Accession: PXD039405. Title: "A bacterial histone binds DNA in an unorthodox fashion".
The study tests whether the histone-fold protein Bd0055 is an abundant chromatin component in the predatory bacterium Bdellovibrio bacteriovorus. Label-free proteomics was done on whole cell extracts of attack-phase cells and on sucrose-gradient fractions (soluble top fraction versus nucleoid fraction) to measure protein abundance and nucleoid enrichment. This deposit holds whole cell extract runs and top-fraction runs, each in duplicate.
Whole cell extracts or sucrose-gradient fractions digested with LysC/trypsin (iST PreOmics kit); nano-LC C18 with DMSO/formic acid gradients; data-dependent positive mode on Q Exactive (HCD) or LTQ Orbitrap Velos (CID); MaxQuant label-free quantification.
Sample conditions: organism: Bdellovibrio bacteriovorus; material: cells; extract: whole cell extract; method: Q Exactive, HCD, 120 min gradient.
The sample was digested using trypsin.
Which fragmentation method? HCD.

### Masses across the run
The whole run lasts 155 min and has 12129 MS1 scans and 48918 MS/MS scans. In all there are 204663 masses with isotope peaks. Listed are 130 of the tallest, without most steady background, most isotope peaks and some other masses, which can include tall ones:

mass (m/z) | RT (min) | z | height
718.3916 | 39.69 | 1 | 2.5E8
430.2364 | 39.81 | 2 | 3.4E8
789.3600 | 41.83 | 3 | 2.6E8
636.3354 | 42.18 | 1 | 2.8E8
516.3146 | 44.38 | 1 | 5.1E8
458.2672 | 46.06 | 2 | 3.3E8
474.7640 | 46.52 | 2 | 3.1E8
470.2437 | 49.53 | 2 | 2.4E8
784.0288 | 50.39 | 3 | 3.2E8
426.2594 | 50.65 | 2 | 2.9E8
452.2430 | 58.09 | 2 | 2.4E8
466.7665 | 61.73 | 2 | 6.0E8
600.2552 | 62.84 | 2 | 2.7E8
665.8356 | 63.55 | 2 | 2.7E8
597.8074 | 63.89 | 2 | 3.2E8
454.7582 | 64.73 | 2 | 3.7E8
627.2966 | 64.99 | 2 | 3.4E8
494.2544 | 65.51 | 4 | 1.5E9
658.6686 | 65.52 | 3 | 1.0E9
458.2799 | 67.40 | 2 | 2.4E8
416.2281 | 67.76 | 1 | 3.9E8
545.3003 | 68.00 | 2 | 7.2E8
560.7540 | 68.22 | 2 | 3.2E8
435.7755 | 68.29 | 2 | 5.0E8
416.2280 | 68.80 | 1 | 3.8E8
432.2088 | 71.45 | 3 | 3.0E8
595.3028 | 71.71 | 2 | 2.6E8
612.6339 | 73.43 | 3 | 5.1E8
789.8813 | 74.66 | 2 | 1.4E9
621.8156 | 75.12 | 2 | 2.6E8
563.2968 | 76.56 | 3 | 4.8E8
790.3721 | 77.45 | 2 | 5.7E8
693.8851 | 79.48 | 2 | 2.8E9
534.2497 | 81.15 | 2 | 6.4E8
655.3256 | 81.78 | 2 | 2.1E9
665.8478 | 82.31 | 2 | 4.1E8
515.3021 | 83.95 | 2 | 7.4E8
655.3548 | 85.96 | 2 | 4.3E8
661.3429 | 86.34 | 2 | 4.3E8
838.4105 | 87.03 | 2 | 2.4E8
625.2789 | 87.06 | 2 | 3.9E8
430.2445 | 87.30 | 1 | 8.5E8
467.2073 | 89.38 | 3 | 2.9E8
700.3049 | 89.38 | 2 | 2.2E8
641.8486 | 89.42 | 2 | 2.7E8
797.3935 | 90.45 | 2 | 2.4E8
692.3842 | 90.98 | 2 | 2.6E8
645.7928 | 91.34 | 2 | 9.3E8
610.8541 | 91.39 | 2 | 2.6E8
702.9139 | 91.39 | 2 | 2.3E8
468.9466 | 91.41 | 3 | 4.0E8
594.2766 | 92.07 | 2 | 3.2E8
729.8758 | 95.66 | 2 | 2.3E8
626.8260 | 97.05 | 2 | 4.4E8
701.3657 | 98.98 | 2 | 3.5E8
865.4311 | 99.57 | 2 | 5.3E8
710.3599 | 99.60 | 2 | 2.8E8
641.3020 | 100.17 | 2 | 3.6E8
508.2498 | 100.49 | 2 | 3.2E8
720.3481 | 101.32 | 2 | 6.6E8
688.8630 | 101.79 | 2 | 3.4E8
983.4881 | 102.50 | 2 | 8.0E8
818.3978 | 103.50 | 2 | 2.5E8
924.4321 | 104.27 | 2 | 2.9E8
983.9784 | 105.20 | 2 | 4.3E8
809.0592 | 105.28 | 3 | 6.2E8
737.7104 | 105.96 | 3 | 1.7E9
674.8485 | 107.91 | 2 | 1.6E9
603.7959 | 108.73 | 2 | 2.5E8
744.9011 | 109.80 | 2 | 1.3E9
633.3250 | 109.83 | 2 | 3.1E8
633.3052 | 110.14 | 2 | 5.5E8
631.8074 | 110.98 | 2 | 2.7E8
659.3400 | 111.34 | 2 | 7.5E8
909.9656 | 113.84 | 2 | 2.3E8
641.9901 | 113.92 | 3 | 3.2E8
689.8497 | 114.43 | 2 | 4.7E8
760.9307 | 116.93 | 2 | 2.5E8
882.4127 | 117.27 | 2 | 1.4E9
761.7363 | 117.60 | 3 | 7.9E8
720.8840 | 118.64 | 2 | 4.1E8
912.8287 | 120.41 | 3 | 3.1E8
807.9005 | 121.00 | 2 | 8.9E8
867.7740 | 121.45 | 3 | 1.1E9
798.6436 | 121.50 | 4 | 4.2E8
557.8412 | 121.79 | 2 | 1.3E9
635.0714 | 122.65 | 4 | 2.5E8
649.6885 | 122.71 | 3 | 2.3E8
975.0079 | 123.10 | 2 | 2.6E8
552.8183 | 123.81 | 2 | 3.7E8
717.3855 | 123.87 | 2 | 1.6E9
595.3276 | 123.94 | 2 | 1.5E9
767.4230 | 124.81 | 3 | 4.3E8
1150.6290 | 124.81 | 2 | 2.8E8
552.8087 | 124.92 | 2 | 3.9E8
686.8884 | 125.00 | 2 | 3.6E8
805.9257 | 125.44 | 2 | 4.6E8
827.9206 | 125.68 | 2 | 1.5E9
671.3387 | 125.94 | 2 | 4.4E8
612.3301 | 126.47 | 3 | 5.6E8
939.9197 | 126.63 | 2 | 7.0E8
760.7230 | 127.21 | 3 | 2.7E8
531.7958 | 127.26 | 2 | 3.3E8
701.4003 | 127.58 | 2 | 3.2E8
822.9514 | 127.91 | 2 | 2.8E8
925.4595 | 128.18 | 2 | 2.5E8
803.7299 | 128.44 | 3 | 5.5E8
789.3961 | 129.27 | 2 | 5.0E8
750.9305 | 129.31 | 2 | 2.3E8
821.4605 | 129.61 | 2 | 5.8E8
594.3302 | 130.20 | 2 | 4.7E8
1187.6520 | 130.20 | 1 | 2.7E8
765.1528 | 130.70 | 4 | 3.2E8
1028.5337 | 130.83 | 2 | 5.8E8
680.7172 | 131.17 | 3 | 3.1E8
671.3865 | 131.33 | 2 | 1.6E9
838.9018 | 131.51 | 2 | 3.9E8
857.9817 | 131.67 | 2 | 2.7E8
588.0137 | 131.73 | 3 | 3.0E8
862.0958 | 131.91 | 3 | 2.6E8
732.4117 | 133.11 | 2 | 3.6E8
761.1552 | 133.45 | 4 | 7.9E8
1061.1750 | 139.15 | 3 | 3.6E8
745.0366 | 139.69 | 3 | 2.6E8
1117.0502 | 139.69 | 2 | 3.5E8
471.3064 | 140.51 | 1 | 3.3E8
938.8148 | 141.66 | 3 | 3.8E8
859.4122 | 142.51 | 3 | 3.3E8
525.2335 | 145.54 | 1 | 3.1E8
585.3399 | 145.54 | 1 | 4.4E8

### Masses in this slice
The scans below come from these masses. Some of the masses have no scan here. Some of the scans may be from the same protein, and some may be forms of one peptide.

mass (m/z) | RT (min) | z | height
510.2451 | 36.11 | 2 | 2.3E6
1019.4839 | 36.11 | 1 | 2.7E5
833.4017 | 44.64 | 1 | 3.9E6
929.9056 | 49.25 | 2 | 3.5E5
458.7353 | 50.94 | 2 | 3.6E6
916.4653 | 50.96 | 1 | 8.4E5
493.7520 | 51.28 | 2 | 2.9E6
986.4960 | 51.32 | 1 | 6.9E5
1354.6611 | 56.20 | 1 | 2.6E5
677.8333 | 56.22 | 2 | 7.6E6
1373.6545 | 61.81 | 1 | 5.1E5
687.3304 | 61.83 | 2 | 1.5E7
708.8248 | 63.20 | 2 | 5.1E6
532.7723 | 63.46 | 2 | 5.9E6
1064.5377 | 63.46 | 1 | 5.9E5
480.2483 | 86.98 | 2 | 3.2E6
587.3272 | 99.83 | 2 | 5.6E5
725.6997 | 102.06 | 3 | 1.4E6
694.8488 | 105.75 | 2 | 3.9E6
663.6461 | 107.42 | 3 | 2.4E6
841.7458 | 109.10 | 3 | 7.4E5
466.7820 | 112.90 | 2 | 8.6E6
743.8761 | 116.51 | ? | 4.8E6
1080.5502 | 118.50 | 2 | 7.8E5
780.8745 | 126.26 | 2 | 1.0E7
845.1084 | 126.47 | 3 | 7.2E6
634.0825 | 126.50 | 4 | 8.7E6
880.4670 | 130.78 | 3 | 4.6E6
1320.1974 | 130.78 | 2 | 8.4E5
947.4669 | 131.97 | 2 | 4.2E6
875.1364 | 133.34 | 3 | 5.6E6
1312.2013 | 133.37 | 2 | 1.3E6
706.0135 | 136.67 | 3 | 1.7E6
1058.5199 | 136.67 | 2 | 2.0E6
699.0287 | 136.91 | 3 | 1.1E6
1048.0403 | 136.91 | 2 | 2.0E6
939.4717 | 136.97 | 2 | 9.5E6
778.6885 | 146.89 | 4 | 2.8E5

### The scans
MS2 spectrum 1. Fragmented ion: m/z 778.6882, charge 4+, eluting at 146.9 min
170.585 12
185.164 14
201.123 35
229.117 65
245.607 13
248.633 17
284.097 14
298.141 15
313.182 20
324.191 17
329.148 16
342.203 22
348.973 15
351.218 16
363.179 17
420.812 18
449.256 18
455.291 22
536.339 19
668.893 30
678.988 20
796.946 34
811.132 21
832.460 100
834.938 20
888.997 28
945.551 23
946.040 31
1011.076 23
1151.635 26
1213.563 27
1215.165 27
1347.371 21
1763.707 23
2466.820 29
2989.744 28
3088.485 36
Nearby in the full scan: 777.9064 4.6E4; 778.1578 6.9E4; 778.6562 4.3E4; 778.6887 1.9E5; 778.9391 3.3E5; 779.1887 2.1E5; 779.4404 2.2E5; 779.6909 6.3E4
Proposed sequence: EVLIVEPEALELLAQEALSDVSHLLRPK
Assignment confidence: probable
Peaks accounted for:
- 832.46: y(15)²⁺
- 229.12: b(2)
- 201.12: a(2)
- 796.95: y(14)²⁺
- 889.00: y(16)²⁺
- 1215.17: y(22)²⁺
- 1151.64: y(10)
- 945.55: y(17)²⁺
- 455.29: b(4)
- 342.20: b(3)
- 536.34: b(5)-H2O
- 324.19: b(3)-H2O
- 329.15: AQE internal
- 298.14: PEA internal

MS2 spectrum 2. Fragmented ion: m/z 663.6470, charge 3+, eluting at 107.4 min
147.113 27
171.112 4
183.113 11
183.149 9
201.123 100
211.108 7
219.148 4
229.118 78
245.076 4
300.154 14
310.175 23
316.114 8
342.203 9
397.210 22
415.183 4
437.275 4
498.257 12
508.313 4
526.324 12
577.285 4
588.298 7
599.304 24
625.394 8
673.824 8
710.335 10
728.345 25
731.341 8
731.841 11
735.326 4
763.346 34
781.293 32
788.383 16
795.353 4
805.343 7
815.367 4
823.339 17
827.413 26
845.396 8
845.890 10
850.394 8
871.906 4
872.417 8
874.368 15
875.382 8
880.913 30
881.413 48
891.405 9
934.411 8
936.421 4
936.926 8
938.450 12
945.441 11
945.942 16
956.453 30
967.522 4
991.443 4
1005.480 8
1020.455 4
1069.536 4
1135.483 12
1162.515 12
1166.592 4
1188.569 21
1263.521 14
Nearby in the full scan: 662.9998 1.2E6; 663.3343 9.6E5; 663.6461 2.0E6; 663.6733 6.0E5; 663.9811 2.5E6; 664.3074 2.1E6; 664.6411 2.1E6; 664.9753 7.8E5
Proposed sequence: no reliable match
Part of the spectrum fits: EVIIAVVGADEQGEDESVK, 3+, precursor 663.00. Ions: y(1) 147.11, b(2) 229.12, b(3) 342.20, b(5) 526.32, y(5) 577.29, b(6) 625.39, y(7) 763.35, y(8) 891.41, y(10) 1135.48

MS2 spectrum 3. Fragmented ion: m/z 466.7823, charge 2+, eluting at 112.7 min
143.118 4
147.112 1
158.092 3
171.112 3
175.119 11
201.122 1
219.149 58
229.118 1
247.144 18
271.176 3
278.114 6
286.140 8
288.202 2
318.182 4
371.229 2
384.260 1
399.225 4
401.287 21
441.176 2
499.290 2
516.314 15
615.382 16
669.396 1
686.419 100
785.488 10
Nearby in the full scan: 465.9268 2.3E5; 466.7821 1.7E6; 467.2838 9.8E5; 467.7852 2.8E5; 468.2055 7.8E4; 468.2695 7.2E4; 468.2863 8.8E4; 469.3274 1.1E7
Proposed sequence: FVAVDLLR
Assignment confidence: confident
Peaks accounted for:
- 686.42: y(6)
- 219.15: a(2)
- 401.29: y(3)
- 247.14: b(2)
- 615.38: y(5)
- 516.31: y(4)
- 175.12: y(1)
- 785.49: y(7)
- 286.14: AVD internal
- 143.12: VA-CO internal
- 318.18: b(3)
- 399.23: AVDL internal
- 271.18: y(2)-NH3
- 171.11: VA internal
- 158.09: y(1)-NH3
- 288.20: y(2)
- 499.29: y(4)-NH3
- 229.12: DL internal
- 669.40: y(6)-NH3
- 201.12: DL-CO internal
- 384.26: y(3)-NH3

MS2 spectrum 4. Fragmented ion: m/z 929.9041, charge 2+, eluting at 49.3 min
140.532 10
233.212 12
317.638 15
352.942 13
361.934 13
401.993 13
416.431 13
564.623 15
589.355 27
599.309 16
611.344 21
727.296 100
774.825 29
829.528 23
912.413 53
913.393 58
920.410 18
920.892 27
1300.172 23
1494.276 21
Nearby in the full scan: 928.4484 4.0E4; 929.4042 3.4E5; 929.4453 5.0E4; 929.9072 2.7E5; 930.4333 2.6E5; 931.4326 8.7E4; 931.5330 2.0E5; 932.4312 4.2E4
Proposed sequence: no peptide assigned

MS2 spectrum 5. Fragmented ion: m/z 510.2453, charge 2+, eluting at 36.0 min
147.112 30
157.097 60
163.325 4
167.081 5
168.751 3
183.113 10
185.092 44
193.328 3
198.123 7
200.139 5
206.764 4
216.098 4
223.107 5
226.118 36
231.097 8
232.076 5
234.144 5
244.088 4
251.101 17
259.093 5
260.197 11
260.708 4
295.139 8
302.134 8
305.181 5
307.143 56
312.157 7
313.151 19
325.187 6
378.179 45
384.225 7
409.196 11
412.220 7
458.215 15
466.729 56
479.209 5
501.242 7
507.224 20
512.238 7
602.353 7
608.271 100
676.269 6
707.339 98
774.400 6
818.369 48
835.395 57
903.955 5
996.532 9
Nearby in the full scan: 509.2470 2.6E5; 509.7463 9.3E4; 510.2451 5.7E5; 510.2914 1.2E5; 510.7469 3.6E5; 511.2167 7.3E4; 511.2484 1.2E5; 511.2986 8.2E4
Proposed sequence: SPQVTEAC(+57.02)K
Assignment confidence: confident
Peaks accounted for:
- 608.27: y(5)
- 707.34: y(6)
- 157.10: a(2)
- 835.40: y(7)
- 466.73: y(8)²⁺
- 307.14: y(2)
- 818.37: y(7)-NH3
- 378.18: y(3)
- 185.09: b(2)
- 226.12: PQ internal
- 147.11: y(1)
- 507.22: y(4)
- 313.15: b(3)
- 458.22: y(8)-NH3²⁺
- 409.20: y(7)-H2O²⁺
- 302.13: TEA internal
- 295.14: b(3)-H2O
- 231.10: TE internal
- 412.22: b(4)
- 501.24: precursor-H2O²⁺
- 384.23: a(4)
- 198.12: PQ-CO internal
- 325.19: PQV internal
- 167.08: b(2)-H2O
- 232.08: AC(+57.02) internal

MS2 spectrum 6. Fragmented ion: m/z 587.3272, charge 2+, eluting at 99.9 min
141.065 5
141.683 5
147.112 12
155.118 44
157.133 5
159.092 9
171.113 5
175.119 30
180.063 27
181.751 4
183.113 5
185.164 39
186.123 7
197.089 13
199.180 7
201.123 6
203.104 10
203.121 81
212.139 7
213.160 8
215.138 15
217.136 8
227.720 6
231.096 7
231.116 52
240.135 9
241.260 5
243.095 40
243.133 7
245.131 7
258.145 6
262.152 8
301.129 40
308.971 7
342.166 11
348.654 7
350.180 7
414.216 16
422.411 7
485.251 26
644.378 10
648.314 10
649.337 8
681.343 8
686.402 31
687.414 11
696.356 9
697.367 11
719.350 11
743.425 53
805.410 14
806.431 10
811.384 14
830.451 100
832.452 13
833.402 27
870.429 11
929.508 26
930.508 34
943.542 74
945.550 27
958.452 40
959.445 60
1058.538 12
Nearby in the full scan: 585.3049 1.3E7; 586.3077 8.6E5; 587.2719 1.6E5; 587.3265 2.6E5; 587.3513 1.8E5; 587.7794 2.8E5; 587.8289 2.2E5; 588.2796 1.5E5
Proposed sequence: VMLSGPMIVAR
Assignment confidence: confident
Peaks accounted for:
- 830.45: y(8)
- 203.12: a(2)
- 943.54: y(9)
- 743.43: y(7)
- 231.12: b(2)
- 686.40: y(6)
- 175.12: y(1)
- 240.14: LSG-H2O internal
- 258.15: LSG internal

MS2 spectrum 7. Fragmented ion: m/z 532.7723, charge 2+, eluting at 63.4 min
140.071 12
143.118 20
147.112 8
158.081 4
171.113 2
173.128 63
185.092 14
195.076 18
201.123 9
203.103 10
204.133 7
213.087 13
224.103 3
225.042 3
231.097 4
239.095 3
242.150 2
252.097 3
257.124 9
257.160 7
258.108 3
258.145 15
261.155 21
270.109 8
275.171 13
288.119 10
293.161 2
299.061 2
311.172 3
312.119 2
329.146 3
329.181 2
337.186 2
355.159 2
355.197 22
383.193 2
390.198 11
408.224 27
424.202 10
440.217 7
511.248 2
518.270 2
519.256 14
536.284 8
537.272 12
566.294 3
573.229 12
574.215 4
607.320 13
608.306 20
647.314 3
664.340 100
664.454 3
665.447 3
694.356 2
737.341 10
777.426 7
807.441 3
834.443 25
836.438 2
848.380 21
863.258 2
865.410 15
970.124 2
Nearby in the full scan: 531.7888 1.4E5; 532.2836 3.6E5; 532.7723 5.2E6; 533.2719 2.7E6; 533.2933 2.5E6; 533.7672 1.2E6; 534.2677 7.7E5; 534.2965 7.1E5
Proposed sequence: ETGIGAQFGGK
Assignment confidence: confident
Peaks accounted for:
- 664.34: y(7)
- 408.22: y(4)
- 834.44: y(9)
- 261.16: y(3)
- 143.12: GI-CO internal
- 519.26: y(5)-NH3
- 607.32: y(6)
- 213.09: b(2)-H2O
- 203.10: a(2)
- 288.12: b(3)
- 257.12: GAQ internal
- 270.11: b(3)-H2O
- 147.11: y(1)
- 536.28: y(5)
- 440.22: b(5)-H2O
- 204.13: y(2)
- 777.43: y(8)
- 231.10: b(2)
- 647.31: y(7)-NH3
- 242.15: IGA internal
- 383.19: b(4)-H2O
- 171.11: GI internal
- 511.25: b(6)-H2O
- 329.18: TGIG internal

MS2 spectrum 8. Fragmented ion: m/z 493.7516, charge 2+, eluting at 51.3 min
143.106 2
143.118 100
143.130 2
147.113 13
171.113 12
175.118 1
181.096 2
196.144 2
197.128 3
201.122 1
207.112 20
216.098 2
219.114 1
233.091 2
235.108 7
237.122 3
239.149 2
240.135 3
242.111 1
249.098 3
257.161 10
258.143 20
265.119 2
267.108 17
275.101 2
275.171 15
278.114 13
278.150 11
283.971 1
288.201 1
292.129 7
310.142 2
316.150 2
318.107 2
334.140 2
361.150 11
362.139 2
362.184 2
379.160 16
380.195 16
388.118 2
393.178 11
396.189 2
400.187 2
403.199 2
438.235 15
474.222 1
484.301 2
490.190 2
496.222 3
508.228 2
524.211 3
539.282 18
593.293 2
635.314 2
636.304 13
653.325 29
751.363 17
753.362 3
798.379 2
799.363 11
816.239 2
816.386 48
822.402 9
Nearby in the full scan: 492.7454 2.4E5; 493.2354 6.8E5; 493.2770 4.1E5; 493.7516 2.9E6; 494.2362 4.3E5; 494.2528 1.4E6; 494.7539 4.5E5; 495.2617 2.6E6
Proposed sequence: GIYNTYQK
Assignment confidence: confident
Peaks accounted for:
- 143.12: a(2)
- 816.39: y(6)
- 653.33: y(5)
- 258.14: y(2)-NH3
- 539.28: y(4)
- 379.16: YNT internal
- 438.24: y(3)
- 275.17: y(2)
- 147.11: y(1)
- 636.30: y(5)-NH3
- 278.11: YN internal
- 171.11: b(2)
- 393.18: TYQ internal
- 361.15: YNT-H2O internal
- 799.36: y(6)-NH3
- 257.16: y(2)-H2O
- 292.13: YQ internal
- 237.12: TY-CO internal
- 635.31: y(5)-H2O
- 798.38: y(6)-H2O
- 216.10: NT internal
- 400.19: y(6)-NH3²⁺
- 265.12: TY internal

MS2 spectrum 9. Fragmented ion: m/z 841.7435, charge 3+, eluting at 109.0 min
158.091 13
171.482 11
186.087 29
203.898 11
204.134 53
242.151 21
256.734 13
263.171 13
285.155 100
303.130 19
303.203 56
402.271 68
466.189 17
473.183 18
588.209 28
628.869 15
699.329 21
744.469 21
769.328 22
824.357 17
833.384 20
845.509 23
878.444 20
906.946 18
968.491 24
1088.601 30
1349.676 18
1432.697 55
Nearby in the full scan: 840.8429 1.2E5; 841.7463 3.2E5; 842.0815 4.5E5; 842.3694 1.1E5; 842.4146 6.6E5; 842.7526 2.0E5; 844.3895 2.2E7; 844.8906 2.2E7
Proposed sequence: NAVIAAQM(+15.99)EFPSC(+57.02)QDTGTAIVVGK
Assignment confidence: probable
Peaks accounted for:
- 285.16: b(3)
- 402.27: y(4)
- 303.20: y(3)
- 1432.70: y(14)
- 204.13: y(2)
- 1088.60: y(11)
- 186.09: b(2)
- 588.21: PSC(+57.02)QD internal
- 845.51: y(9)
- 744.47: y(8)
- 473.18: PSC(+57.02)Q internal
- 158.09: a(2)

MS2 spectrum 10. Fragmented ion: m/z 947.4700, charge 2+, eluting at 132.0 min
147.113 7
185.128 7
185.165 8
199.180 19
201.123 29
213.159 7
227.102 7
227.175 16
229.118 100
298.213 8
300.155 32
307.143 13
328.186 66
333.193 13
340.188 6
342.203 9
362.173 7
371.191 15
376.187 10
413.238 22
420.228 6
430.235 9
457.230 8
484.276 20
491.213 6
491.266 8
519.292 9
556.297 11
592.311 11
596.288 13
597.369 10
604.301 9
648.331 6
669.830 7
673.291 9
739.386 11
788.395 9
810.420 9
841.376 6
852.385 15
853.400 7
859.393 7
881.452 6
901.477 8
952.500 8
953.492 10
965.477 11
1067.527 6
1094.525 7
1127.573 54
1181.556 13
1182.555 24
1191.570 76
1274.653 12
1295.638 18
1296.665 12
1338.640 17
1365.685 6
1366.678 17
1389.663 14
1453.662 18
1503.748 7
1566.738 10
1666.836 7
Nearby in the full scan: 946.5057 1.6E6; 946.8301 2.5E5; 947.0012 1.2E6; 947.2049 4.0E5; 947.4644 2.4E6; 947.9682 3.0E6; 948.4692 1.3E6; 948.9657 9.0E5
Proposed sequence: VEVLDFPELGM(+15.99)ESVWK
Assignment confidence: confident
Peaks accounted for:
- 229.12: b(2)
- 1191.57: y(10)
- 328.19: b(3)
- 1127.57: y(10)-CH4SO
- 300.16: ELG internal
- 201.12: a(2)
- 1453.66: y(12)
- 1338.64: y(11)
- 852.39: y(7)
- 1389.66: y(12)-CH4SO
- 596.29: y(10)²⁺
- 333.19: y(2)
- 965.48: y(8)
- 556.30: b(5)
- 376.19: LDF internal
- 1566.74: y(13)
- 519.29: y(4)
- 788.40: y(7)-CH4SO
- 342.20: EVL internal
- 185.17: VL-CO internal
- 901.48: y(8)-CH4SO
- 457.23: EVLD internal
- 227.10: PE internal
- 147.11: y(1)
- 1094.53: y(9)
- 669.83: y(11)²⁺
- 213.16: VL internal
- 340.19: PEL internal
- 648.33: y(5)
Probably co-isolated: ILADLAINDAAAFTALC(+57.02)K, 2+, precursor 946.00. Ions: b(2) 227.18, b(3) 298.21, y(2) 307.14, b(4) 413.24, y(3) 420.23, y(4) 491.27, y(5) 592.31, y(7) 810.42, y(8) 881.45, y(11) 1181.56, y(13) 1365.69

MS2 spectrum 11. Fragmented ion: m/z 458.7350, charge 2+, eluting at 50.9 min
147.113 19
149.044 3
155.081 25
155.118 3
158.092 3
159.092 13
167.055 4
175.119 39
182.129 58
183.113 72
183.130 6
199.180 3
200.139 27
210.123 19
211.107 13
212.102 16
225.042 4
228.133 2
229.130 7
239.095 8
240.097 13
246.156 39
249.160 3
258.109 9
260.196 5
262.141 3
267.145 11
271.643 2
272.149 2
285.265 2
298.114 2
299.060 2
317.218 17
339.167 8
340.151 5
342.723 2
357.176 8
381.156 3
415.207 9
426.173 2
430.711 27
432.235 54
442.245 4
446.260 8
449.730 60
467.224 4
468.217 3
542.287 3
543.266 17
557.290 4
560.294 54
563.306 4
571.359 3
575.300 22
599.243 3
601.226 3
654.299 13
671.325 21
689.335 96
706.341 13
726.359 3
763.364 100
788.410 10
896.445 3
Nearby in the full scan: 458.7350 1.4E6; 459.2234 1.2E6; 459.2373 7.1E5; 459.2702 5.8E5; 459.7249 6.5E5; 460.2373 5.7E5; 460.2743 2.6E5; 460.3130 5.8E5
Proposed sequence: QVEQWAR
Assignment confidence: confident
Peaks accounted for:
- 689.34: y(5)
- 449.73: precursor-H2O²⁺
- 560.29: y(4)
- 432.24: y(3)
- 175.12: y(1)
- 246.16: y(2)
- 200.14: a(2)
- 210.12: b(2)-H2O
- 543.27: y(4)-NH3
- 159.09: immonium W
- 240.10: EQ-H2O internal
- 211.11: b(2)-NH3
- 788.41: y(6)
- 415.21: y(3)-NH3
- 258.11: EQ internal
- 357.18: b(3)
- 339.17: b(3)-H2O
- 229.13: y(2)-NH3
- 340.15: b(3)-NH3
- 467.22: b(4)-H2O
- 158.09: y(1)-NH3
- 228.13: b(2)
Probably co-isolated: GPGMEEGLK, 2+, precursor 459.22. Ions: y(1) 147.11, b(2) 155.08, b(3) 212.10, y(2) 260.20, y(3) 317.22, y(4) 446.26, y(5) 575.30, b(6) 601.23, y(6) 706.34, y(7) 763.36

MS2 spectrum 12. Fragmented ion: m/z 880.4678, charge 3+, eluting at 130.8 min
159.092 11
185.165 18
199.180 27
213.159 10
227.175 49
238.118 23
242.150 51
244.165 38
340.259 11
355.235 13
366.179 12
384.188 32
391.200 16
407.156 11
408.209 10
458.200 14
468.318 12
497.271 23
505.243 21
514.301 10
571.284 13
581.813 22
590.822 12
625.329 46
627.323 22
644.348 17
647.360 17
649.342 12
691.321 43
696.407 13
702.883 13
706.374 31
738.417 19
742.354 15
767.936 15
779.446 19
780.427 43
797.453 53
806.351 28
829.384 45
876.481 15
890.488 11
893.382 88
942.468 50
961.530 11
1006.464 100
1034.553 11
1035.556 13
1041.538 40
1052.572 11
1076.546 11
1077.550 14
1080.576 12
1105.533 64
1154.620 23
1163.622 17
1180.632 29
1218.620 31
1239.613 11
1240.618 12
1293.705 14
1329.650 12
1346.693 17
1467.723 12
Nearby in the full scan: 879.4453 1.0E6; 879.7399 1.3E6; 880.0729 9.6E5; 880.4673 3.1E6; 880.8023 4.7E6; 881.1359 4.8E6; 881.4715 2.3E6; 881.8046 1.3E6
Proposed sequence: ILIQNNTPGTQIQLVISDWNM(+15.99)PK
Assignment confidence: confident
Peaks accounted for:
- 1006.46: y(8)
- 893.38: y(7)
- 1105.53: y(9)
- 797.45: b(7)
- 242.15: IQ internal
- 942.47: y(8)-CH4SO
- 227.18: b(2)
- 625.33: PGTQIQ internal
- 829.38: y(7)-CH4SO
- 691.32: y(5)
- 780.43: b(7)-NH3
- 1041.54: y(9)-CH4SO
- 244.17: y(2)
- 384.19: PGTQ internal
- 1218.62: y(10)
- 1180.63: b(11)
- 806.35: y(6)
- 199.18: a(2)
- 1154.62: y(10)-CH4SO
- 497.27: PGTQI internal
- 627.32: y(5)-CH4SO
- 505.24: y(4)
- 779.45: b(7)-H2O
- 185.17: LV-CO internal
- 391.20: y(3)
- 742.35: y(6)-CH4SO
- 1293.71: b(12)
- 458.20: QNNT internal
- 355.24: LIQ internal
- 1035.56: b(10)-NH3
- 696.41: b(6)
- 468.32: b(4)
- 1329.65: y(11)-NH3
- 340.26: b(3)
- 1052.57: b(10)
- 159.09: immonium W
- 1034.55: b(10)-H2O
- 213.16: LV internal
Probably co-isolated: YQDLYDAFVGPAPFR, 2+, precursor 879.93. Ions: b(3) 407.16, y(6) 644.35, y(8) 890.49, y(9) 961.53, y(10) 1076.55, y(11) 1239.61, y(13) 1467.72

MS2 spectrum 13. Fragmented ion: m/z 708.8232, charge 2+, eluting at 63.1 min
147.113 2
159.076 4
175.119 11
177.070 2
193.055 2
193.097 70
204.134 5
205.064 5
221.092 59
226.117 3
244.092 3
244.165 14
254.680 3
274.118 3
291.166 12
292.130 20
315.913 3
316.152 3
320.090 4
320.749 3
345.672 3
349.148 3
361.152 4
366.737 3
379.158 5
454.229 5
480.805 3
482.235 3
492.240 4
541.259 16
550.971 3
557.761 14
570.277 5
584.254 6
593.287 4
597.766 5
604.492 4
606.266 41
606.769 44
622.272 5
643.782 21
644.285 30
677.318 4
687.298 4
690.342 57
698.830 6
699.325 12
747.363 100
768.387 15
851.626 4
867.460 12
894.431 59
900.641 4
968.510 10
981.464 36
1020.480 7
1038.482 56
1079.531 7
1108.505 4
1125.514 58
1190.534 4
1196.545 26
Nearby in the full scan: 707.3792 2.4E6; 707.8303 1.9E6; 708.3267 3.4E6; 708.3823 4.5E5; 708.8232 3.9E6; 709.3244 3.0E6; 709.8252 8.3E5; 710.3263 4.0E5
Proposed sequence: GYASGSFGPTTSER
Assignment confidence: confident
Peaks accounted for:
- 747.36: y(7)
- 193.10: a(2)
- 221.09: b(2)
- 894.43: y(8)
- 1125.51: y(11)
- 690.34: y(6)
- 1038.48: y(10)
- 981.46: y(9)
- 1196.55: y(12)
- 292.13: b(3)
- 175.12: y(1)
- 1020.48: y(10)-H2O
- 379.16: b(4)
- 159.08: AS internal
- 492.24: y(4)
- 361.15: b(4)-H2O
- 593.29: y(5)
- 274.12: b(3)-H2O
- 349.15: GSFG internal

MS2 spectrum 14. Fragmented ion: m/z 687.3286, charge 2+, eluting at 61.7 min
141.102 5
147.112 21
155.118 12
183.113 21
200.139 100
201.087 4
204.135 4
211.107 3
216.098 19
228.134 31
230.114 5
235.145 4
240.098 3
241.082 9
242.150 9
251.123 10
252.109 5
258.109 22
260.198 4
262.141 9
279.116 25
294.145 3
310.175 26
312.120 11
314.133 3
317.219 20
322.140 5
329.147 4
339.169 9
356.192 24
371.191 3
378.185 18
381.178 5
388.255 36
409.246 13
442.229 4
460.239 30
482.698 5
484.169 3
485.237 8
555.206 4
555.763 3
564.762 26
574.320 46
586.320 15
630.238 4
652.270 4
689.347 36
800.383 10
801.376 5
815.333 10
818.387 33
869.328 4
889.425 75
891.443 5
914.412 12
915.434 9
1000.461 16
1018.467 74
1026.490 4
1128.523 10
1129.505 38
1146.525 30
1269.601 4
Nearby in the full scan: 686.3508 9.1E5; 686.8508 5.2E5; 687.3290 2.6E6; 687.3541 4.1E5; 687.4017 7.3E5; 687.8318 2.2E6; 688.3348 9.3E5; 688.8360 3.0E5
Proposed sequence: NLQEAEDGEAGLK
Assignment confidence: confident
Peaks accounted for:
- 200.14: a(2)
- 889.43: y(9)
- 1018.47: y(10)
- 574.32: y(6)
- 1129.51: y(11)-NH3
- 689.35: y(7)
- 388.26: y(4)
- 818.39: y(8)
- 228.13: b(2)
- 1146.53: y(11)
- 564.76: y(11)-H2O²⁺
- 356.19: b(3)
- 258.11: QE internal
- 147.11: y(1)
- 317.22: y(3)
- 1000.46: y(10)-H2O
- 800.38: y(8)-H2O
- 1128.52: y(11)-H2O
- 242.15: LQ internal
- 339.17: b(3)-NH3
- 485.24: b(4)
- 230.11: QE-CO internal
- 260.20: y(2)
- 201.09: EA internal
- 329.15: QEA internal
- 442.23: LQEA internal
- 371.19: LQE internal
- 240.10: QE-H2O internal
- 211.11: b(2)-NH3

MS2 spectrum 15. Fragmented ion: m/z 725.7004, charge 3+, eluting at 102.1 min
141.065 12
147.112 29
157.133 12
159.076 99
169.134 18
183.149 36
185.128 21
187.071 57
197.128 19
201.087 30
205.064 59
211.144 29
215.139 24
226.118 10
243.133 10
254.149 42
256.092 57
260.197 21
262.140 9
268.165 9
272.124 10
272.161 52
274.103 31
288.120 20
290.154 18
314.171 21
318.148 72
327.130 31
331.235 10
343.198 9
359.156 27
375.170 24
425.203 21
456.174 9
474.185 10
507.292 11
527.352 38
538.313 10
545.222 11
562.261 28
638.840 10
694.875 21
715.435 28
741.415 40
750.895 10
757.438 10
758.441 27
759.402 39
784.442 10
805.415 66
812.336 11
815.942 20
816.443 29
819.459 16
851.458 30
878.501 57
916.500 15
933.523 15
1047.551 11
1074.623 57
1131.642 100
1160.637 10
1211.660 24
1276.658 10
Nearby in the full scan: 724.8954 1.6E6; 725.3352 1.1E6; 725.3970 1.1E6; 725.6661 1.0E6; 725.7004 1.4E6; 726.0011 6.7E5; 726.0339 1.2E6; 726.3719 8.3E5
Proposed sequence: DASAEAIEIDLNKPM(+15.99)AETLK
Assignment confidence: confident
Peaks accounted for:
- 159.08: a(2)
- 805.42: y(7)
- 256.09: b(3)-H2O
- 187.07: b(2)
- 272.16: y(5)-H2O²⁺
- 741.42: y(7)-CH4SO
- 759.40: y(13)²⁺
- 327.13: b(4)-H2O
- 274.10: b(3)
- 851.46: y(15)²⁺
- 816.44: y(14)²⁺+i
- 147.11: y(1)
- 359.16: ASAE internal
- 1211.66: y(11)-CH4SO
- 314.17: EAI internal
- 260.20: y(2)
- 694.88: y(12)²⁺
- 288.12: SAE internal
- 815.94: y(14)²⁺
- 819.46: y(15)-CH4SO²⁺
- 1047.55: y(9)
- 545.22: b(6)
- 272.12: AEA internal
- 474.19: b(5)
- 1160.64: y(10)
- 750.90: y(13)-NH3²⁺
- 456.17: b(5)-H2O

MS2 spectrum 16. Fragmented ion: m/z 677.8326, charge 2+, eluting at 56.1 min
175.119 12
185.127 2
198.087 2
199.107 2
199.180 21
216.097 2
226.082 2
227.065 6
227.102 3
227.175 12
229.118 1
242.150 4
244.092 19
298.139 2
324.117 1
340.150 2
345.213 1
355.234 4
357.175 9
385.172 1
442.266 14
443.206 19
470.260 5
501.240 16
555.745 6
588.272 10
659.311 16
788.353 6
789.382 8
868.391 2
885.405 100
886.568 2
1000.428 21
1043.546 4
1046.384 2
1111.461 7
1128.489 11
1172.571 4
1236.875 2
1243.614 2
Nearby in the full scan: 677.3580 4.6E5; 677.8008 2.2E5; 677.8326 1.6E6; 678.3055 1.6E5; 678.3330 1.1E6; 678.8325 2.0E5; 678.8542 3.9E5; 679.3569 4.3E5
Proposed sequence: ILQDPEASPNDR
Assignment confidence: confident
Peaks accounted for:
- 885.41: y(8)
- 1000.43: y(9)
- 199.18: a(2)
- 244.09: QD internal
- 443.21: y(8)²⁺
- 659.31: y(6)
- 501.24: y(4)
- 442.27: a(4)
- 227.18: b(2)
- 175.12: y(1)
- 1128.49: y(10)
- 588.27: y(5)
- 357.18: LQD internal
- 1111.46: y(10)-NH3
- 555.75: y(10)-H2O²⁺
- 788.35: y(7)
- 470.26: b(4)
- 355.23: b(3)
- 242.15: LQ internal
- 227.10: PE internal
- 298.14: PEA internal
- 199.11: PE-CO internal
- 216.10: QD-CO internal
- 385.17: PEAS internal

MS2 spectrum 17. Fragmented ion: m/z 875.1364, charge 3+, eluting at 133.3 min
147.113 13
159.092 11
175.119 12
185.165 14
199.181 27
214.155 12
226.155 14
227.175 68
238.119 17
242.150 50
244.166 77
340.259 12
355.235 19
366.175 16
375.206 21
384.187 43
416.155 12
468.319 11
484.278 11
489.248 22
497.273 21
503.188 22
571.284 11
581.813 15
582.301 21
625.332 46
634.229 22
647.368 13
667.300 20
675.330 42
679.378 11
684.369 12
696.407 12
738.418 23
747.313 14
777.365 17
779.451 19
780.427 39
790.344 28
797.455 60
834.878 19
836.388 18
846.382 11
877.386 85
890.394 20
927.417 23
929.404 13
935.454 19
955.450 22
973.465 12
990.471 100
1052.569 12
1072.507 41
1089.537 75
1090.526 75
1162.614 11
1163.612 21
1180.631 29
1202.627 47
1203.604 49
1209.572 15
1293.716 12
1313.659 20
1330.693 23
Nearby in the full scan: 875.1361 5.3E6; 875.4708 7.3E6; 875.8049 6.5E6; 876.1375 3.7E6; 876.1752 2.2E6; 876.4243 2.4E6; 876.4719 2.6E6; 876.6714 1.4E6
Relative to scan 12, the neutral mass is about 15.99 Da lighter. Shared peaks include that scan's b(3), b(4), b(6), b(7), b(10), b(11), b(12) and y(2). Shifted by that mass: that scan's y(3) to 375.21, y(4) to 489.25, y(5) to 675.33, y(7) to 877.39, y(8) to 990.47.
Proposed sequence: ILIQNNTPGTQIQLVISDWNMPK
Assignment confidence: confident
Peaks accounted for:
- 990.47: y(8)
- 877.39: y(7)
- 244.17: y(2)
- 1089.54: y(9)
- 227.18: b(2)
- 797.46: b(7)
- 242.15: IQ internal
- 1202.63: y(10)
- 625.33: PGTQIQ internal
- 384.19: PGTQ internal
- 675.33: y(5)
- 1072.51: y(9)-NH3
- 780.43: b(7)-NH3
- 1180.63: b(11)
- 199.18: a(2)
- 1330.69: y(11)
- 503.19: SDWN internal
- 489.25: y(4)
- 1163.61: b(11)-NH3
- 497.27: PGTQI internal
- 375.21: y(3)
- 1313.66: y(11)-NH3
- 355.24: LIQ internal
- 226.16: y(2)-H2O
- 147.11: y(1)
- 340.26: b(3)
- 696.41: b(6)
- 214.16: IQ-CO internal
- 1293.72: b(12)
- 416.16: DWN internal
- 1052.57: b(10)
- 468.32: b(4)
- 1162.61: b(11)-H2O
- 679.38: b(6)-NH3
- 159.09: immonium W

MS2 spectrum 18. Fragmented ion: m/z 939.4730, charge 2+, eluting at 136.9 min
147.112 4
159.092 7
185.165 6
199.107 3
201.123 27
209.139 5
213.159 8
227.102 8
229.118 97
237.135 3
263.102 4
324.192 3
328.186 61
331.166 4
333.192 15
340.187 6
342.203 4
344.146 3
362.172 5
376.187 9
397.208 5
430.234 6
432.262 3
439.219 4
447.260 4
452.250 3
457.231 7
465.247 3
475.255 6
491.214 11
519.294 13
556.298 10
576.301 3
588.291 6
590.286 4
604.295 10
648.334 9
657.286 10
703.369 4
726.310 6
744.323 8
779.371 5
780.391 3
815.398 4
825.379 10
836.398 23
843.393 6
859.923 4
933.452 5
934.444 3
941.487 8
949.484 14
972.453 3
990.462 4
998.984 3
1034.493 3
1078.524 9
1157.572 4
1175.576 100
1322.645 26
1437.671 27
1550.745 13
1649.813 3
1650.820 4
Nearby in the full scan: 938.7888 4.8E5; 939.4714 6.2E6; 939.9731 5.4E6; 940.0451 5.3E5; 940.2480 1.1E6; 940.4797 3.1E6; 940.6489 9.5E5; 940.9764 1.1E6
Relative to scan 10, this peptide measures about 15.99 Da lighter. Shared peaks include that scan's b(2), b(3), b(5), y(1), y(2), y(4) and y(5). Moved by the same mass, divided by the ion's charge: that scan's y(7) to 836.40, y(8) to 949.48, y(9) to 1078.52, y(10) to 1175.58, y(10)²⁺ to 588.29.
Proposed sequence: VEVLDFPELGMESVWK
Assignment confidence: confident
Peaks accounted for:
- 1175.58: y(10)
- 229.12: b(2)
- 328.19: b(3)
- 201.12: a(2)
- 1437.67: y(12)
- 1322.65: y(11)
- 836.40: y(7)
- 333.19: y(2)
- 949.48: y(8)
- 519.29: y(4)
- 1550.75: y(13)
- 556.30: b(5)
- 648.33: y(5)
- 376.19: LDF internal
- 1078.52: y(9)
- 227.10: PE internal
- 213.16: VL internal
- 159.09: immonium W
- 457.23: EVLD internal
- 185.17: VL-CO internal
- 340.19: PEL internal
- 475.26: VLDF internal
- 588.29: y(10)²⁺
- 779.37: y(6)
- 397.21: PELG internal
- 147.11: y(1)
- 1157.57: y(10)-H2O
- 703.37: b(6)
- 1650.82: y(14)+i
- 263.10: DF internal
- 342.20: EVL internal
- 432.26: y(3)
- 324.19: EVL-H2O internal
- 1649.81: y(14)
- 199.11: PE-CO internal

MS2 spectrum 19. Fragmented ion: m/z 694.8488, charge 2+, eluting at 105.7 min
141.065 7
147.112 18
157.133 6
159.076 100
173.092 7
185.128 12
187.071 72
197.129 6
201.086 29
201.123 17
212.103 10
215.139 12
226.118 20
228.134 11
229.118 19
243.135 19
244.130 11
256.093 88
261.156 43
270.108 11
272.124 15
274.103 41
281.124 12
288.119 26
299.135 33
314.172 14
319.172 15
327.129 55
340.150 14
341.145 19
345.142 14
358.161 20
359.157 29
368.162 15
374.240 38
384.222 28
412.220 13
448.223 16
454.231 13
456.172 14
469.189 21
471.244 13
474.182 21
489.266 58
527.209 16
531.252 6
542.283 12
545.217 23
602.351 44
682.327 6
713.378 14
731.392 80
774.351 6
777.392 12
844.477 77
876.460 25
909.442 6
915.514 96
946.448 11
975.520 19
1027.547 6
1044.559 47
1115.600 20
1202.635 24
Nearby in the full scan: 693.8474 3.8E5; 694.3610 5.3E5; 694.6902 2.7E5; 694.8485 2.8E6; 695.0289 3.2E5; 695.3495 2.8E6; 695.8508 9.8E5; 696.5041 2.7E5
Compared with scan 15, the neutral mass is about 786.40 Da lighter. Shared peaks include that scan's b(2), b(3), b(5), b(6) and y(1). Moved by the same mass: scan 15's y(9) to 261.16 (y(2) here), y(10) to 374.24 (y(3) here).
Proposed sequence: DASAEAIEIDLNK
Assignment confidence: confident
Peaks accounted for:
- 159.08: a(2)
- 915.51: y(8)
- 256.09: b(3)-H2O
- 731.39: y(6)
- 844.48: y(7)
- 187.07: b(2)
- 489.27: y(4)
- 327.13: b(4)-H2O
- 1044.56: y(9)
- 602.35: y(5)
- 261.16: y(2)
- 274.10: b(3)
- 374.24: y(3)
- 359.16: ASAE internal
- 201.09: AE internal
- 288.12: SAE internal
- 1202.64: y(11)
- 545.22: b(6)
- 474.18: b(5)
- 1115.60: y(10)
- 358.16: EID internal
- 229.12: ID internal
- 243.14: IE internal
- 147.11: y(1)
- 201.12: ID-CO internal
- 527.21: b(6)-H2O
- 272.12: AEA internal
- 713.38: y(6)-H2O
- 345.14: b(4)
- 340.15: EID-H2O internal
- 314.17: EAI internal
- 456.17: b(5)-H2O
- 471.24: IEID internal
- 185.13: AI internal
- 215.14: IE-CO internal
- 228.13: LN internal
- 270.11: SAE-H2O internal
- 244.13: y(2)-NH3
- 173.09: AE-CO internal
- 157.13: AI-CO internal

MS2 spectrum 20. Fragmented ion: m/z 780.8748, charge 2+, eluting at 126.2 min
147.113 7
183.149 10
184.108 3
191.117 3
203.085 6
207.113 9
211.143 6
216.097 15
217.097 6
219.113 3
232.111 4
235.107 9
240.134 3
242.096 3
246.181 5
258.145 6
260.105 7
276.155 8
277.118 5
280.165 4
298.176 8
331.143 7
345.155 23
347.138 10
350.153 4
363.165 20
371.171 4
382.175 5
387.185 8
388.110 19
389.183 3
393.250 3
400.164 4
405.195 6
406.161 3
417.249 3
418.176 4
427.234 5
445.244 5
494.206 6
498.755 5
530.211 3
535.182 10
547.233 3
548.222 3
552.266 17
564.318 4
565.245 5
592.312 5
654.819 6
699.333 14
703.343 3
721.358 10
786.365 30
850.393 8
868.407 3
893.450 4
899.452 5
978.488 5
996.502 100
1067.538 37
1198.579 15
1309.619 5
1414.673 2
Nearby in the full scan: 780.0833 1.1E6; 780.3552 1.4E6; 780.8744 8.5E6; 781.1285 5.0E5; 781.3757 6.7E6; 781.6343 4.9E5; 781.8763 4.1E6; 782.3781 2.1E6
Proposed sequence: FSQMAPISFFEEK
Assignment confidence: confident
Peaks accounted for:
- 996.50: y(8)
- 1067.54: y(9)
- 786.37: y(6)
- 345.16: b(3)-H2O
- 363.17: b(3)
- 552.27: y(4)
- 1198.58: y(10)
- 216.10: SQ internal
- 699.33: y(5)
- 347.14: SQM internal
- 721.36: PISFFE internal
- 183.15: PI-CO internal
- 235.11: b(2)
- 207.11: a(2)
- 276.16: y(2)
- 387.19: y(3)-H2O
- 298.18: PIS internal
- 331.14: QMA internal
- 147.11: y(1)
- 260.11: QM internal
- 654.82: y(11)-H2O²⁺
- 217.10: b(2)-H2O
- 203.09: MA internal
- 405.20: y(3)
- 494.21: b(4)
- 211.14: PI internal
- 258.15: y(2)-H2O
- 978.49: y(8)-H2O
- 592.31: PISFF internal
- 899.45: y(7)
- 445.24: PISF internal
- 498.76: y(8)²⁺
- 565.25: b(5)
- 1309.62: y(11)-NH3
- 382.18: SFF internal
- 277.12: FE internal
- 232.11: QM-CO internal
- 280.17: PIS-H2O internal
- 418.18: SQMA internal
- 548.22: b(5)-NH3
- 547.23: b(5)-H2O
- 406.16: FEE internal

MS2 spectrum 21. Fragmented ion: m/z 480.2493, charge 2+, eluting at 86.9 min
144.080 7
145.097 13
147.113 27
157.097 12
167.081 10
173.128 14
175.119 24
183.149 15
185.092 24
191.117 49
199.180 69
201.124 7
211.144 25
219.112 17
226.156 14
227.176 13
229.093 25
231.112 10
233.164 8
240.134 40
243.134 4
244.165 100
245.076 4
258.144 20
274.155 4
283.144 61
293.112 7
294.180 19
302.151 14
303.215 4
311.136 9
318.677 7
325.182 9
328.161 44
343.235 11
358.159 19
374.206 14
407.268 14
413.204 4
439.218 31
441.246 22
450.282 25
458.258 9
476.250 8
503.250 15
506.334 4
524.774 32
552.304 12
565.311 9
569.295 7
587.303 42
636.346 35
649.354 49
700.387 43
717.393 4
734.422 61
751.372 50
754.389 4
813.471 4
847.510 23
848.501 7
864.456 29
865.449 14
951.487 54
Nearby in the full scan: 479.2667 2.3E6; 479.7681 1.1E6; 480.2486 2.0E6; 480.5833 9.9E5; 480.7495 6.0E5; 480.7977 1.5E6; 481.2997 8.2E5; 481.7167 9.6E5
Proposed sequence: YFPLYEK
Assignment confidence: probable
Peaks accounted for:
- 283.14: a(2)
- 649.35: y(5)
- 439.22: y(3)
- 147.11: y(1)
- 258.14: y(2)-H2O
- 552.30: y(4)
- 325.18: y(5)²⁺
- 311.14: b(2)

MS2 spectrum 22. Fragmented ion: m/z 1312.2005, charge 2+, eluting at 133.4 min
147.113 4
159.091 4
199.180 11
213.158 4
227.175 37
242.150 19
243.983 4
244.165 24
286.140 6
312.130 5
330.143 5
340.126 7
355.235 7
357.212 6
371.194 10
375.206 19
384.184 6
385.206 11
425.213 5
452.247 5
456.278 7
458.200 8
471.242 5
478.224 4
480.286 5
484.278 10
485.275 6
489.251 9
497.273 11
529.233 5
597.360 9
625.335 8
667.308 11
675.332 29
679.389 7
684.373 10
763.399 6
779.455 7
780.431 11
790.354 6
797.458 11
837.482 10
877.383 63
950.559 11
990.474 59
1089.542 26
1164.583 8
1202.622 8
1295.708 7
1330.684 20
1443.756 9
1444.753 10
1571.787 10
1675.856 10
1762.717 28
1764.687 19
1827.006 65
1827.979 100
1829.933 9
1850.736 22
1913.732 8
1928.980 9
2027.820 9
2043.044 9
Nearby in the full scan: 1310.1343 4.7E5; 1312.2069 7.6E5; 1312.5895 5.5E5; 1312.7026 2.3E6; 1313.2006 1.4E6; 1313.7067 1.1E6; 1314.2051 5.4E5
Same neutral mass as scan 17, in a different charge state and at about the same time. Recurring here: that scan's y(3), y(4), y(5), y(7), y(8), y(9), y(10) and y(11).
Proposed sequence: ILIQNNTPGTQIQLVISDWNMPK
Assignment confidence: confident
Peaks accounted for:
- 877.38: y(7)
- 990.47: y(8)
- 227.18: b(2)
- 675.33: y(5)
- 1089.54: y(9)
- 244.17: y(2)
- 1330.68: y(11)
- 375.21: y(3)
- 797.46: b(7)
- 199.18: a(2)
- 497.27: PGTQI internal
- 780.43: b(7)-NH3
- 1444.75: y(12)+i
- 1443.76: y(12)
- 489.25: y(4)
- 1202.62: y(10)
- 458.20: QNNT internal
- 625.34: PGTQIQ internal
- 355.24: LIQ internal
- 679.39: b(6)-NH3
- 790.35: y(6)
- 312.13: NNT-H2O internal
- 471.24: y(4)-H2O
- 330.14: NNT internal
- 159.09: immonium W
- 147.11: y(1)

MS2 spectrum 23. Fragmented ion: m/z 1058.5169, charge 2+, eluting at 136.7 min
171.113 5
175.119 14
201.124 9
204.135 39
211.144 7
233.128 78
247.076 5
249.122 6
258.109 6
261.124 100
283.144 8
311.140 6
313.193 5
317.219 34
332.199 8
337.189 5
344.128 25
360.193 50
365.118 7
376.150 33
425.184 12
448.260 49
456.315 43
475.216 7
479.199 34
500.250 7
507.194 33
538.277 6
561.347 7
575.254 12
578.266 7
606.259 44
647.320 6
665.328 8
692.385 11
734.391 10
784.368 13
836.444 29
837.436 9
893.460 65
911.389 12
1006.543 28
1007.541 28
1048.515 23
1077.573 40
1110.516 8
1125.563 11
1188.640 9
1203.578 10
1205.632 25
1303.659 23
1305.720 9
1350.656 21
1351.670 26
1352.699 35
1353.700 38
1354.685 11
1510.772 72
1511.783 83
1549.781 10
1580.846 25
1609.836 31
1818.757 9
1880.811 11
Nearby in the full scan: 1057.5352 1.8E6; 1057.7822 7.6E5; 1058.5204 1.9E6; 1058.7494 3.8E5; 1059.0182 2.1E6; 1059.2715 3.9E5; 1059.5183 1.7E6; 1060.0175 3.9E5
Proposed sequence: MDPYVGTFQALGGSMIMLGK
Assignment confidence: confident
Peaks accounted for:
- 1511.78: y(15)+i
- 1510.77: y(15)
- 893.46: y(9)
- 360.19: PYV internal
- 448.26: y(4)
- 606.26: b(5)
- 1077.57: y(11)
- 204.14: y(2)
- 1353.70: y(13)+i
- 1352.70: y(13)
- 479.20: a(4)
- 317.22: y(3)
- 376.15: DPY internal
- 507.19: b(4)
- 1609.84: y(16)
- 836.44: y(8)
- 1007.54: y(10)+i
- 1006.54: y(10)
- 344.13: b(3)
- 1205.63: y(12)
- 911.39: b(8)
- 692.39: y(6)
- 665.33: PYVGTF internal
- 578.27: a(5)
- 561.35: y(5)
- 475.22: DPYV internal
- 247.08: b(2)

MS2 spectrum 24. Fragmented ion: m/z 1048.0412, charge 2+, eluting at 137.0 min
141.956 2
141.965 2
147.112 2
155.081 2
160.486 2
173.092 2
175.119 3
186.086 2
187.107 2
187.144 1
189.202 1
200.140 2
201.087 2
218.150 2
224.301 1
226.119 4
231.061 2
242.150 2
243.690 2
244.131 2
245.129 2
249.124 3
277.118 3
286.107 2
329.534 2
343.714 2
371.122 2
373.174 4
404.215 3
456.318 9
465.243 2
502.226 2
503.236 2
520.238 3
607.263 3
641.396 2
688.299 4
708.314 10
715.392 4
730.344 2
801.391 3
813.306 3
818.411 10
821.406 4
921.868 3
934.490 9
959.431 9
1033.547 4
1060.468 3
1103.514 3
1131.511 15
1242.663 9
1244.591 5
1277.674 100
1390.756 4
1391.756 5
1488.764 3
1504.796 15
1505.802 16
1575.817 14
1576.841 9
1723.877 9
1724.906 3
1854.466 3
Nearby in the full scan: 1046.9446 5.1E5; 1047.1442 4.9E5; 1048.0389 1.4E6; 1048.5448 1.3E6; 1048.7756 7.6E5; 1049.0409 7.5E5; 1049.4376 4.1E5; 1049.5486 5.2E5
Proposed sequence: ATAEFANLPFVLLTSESER
Assignment confidence: confident
Peaks accounted for:
- 1277.67: y(11)
- 1505.80: y(13)+i
- 1504.80: y(13)
- 1575.82: b(15)
- 818.41: b(8)
- 708.31: y(6)
- 934.49: y(8)
- 1391.76: y(12)+i
- 688.30: b(7)-NH3
- 373.17: b(4)
- 1390.76: y(12)
- 1033.55: y(9)
- 226.12: b(3)-H2O
- 821.41: y(7)
- 801.39: b(8)-NH3
- 520.24: b(5)
- 175.12: y(1)
- 607.26: y(5)
- 249.12: EF-CO internal
- 277.12: EF internal
- 502.23: b(5)-H2O
- 173.09: b(2)
- 244.13: b(3)
- 155.08: b(2)-H2O
- 245.13: PF internal
- 186.09: AN internal
- 201.09: AE internal

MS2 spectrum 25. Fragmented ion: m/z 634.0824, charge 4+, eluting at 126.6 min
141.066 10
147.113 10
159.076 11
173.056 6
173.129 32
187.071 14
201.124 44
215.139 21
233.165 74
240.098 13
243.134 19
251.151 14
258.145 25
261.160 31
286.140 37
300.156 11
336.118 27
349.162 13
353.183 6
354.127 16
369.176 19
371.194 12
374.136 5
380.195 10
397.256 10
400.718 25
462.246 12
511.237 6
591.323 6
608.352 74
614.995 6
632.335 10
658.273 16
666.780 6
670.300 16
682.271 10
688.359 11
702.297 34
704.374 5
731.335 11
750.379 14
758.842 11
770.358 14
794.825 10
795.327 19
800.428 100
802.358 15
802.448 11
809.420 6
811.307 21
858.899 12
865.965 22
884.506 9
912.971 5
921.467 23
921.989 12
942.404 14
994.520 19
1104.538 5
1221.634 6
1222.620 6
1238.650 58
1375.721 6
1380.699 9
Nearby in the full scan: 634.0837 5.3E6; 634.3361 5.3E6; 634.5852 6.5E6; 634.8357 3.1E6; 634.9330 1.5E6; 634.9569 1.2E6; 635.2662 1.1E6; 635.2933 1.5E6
Proposed sequence: DGIFLEQLELHPEQYLPNHLK
Assignment confidence: confident
Peaks accounted for:
- 608.35: y(5)
- 1238.65: y(10)
- 286.14: b(3)
- 258.15: a(3)
- 865.97: y(14)²⁺
- 994.52: y(16)²⁺
- 349.16: PNH internal
- 462.25: LPNH internal
- 371.19: LEQ internal
- 688.36: y(11)²⁺
- 147.11: y(1)
- 380.20: ELH internal
- 397.26: y(3)
- 884.51: y(7)
- 353.18: LEQ-H2O internal
- 1221.63: y(10)-NH3
- 591.32: y(5)-NH3
- 1375.72: y(11)
- 173.06: b(2)
- 809.42: y(13)²⁺
Probably co-isolated: ADLSIAENFFHM(+15.99)C(+57.02)FGK, 3+, precursor 634.96. Ions: b(2) 187.07, b(3) 300.16, y(4) 511.24, y(5) 658.27, y(6) 795.33

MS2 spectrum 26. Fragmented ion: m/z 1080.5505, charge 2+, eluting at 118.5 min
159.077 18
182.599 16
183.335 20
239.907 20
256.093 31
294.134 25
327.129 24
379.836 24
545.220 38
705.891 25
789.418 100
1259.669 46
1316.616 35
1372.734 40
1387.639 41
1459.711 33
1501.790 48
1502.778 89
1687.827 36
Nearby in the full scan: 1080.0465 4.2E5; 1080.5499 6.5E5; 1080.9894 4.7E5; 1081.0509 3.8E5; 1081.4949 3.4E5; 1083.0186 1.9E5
Proposed sequence: DASAEAIEIDLNKPMAETLK picked at isotope +1
Assignment confidence: probable
Peaks accounted for:
- 789.42: y(7)
- 1501.79: y(13)
- 1259.67: y(11)
- 545.22: b(6)
- 256.09: b(3)-H2O
- 327.13: b(4)-H2O
- 159.08: a(2)

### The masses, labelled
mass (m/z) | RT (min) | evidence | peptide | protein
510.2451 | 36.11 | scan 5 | SPQVTEAC(+57.02)K | fumB
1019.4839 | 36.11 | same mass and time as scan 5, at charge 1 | SPQVTEAC(+57.02)K | fumB
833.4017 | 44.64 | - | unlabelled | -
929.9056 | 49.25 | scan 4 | unlabelled | -
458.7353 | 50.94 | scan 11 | QVEQWAR | fumB
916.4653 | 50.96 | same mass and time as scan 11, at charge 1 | QVEQWAR | fumB
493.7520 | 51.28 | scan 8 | GIYNTYQK | fumB
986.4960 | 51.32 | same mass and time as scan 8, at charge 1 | GIYNTYQK | fumB
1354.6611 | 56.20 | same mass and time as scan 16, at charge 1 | ILQDPEASPNDR | fumB
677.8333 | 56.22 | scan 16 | ILQDPEASPNDR | fumB
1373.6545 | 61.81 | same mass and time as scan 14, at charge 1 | NLQEAEDGEAGLK | cheY
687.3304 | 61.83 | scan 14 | NLQEAEDGEAGLK | cheY
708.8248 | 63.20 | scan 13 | GYASGSFGPTTSER | fumB
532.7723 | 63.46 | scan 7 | ETGIGAQFGGK | fumB
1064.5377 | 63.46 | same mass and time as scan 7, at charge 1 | ETGIGAQFGGK | fumB
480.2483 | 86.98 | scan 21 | YFPLYEK | fumB
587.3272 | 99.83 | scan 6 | VMLSGPMIVAR | fumB
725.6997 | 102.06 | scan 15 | DASAEAIEIDLNKPM(+15.99)AETLK | fumB
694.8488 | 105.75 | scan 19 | DASAEAIEIDLNK | fumB
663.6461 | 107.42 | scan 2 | unlabelled | -
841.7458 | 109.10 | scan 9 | NAVIAAQM(+15.99)EFPSC(+57.02)QDTGTAIVVGK | fumB
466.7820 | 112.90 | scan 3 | FVAVDLLR | fumB
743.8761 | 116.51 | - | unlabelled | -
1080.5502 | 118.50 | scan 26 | DASAEAIEIDLNKPMAETLK picked at isotope +1 | fumB
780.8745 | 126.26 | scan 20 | FSQMAPISFFEEK | fumB
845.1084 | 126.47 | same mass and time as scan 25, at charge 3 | DGIFLEQLELHPEQYLPNHLK | fumB
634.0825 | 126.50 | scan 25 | DGIFLEQLELHPEQYLPNHLK | fumB
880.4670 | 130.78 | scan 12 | ILIQNNTPGTQIQLVISDWNM(+15.99)PK | cheY
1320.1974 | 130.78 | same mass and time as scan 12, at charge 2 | ILIQNNTPGTQIQLVISDWNM(+15.99)PK | cheY
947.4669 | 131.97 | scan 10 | VEVLDFPELGM(+15.99)ESVWK | fumB
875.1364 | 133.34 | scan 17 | ILIQNNTPGTQIQLVISDWNMPK | cheY
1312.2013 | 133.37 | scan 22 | ILIQNNTPGTQIQLVISDWNMPK | cheY
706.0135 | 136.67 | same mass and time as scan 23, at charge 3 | MDPYVGTFQALGGSMIMLGK | fumB
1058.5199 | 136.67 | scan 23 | MDPYVGTFQALGGSMIMLGK | fumB
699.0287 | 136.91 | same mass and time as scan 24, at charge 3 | ATAEFANLPFVLLTSESER | cheY
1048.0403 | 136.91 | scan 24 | ATAEFANLPFVLLTSESER | cheY
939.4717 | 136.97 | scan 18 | VEVLDFPELGMESVWK | fumB
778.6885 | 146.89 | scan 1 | EVLIVEPEALELLAQEALSDVSHLLRPK | fumB

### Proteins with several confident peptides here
- Scans 1, 3, 5, 6, 7, 8, 9, 10, 11, 13, 15, 16, 18, 19, 20, 21, 23, 25 and 26: 17 peptides of Fumarate hydratase class I (fumB, Q6ML67). These scans cover residues 78-84, 108-135, 143-186, 204-211, 216-228, 345-362, 401-441, 452-462, 499-532, 536-544 and 569-584 of its 611 residues.
- Scans 12, 14, 17, 22 and 24: 3 peptides of Chemotaxis resonse regulator CheY (cheY, Q6MKI1). These scans cover residues 32-67 and 79-97 of its 134 residues.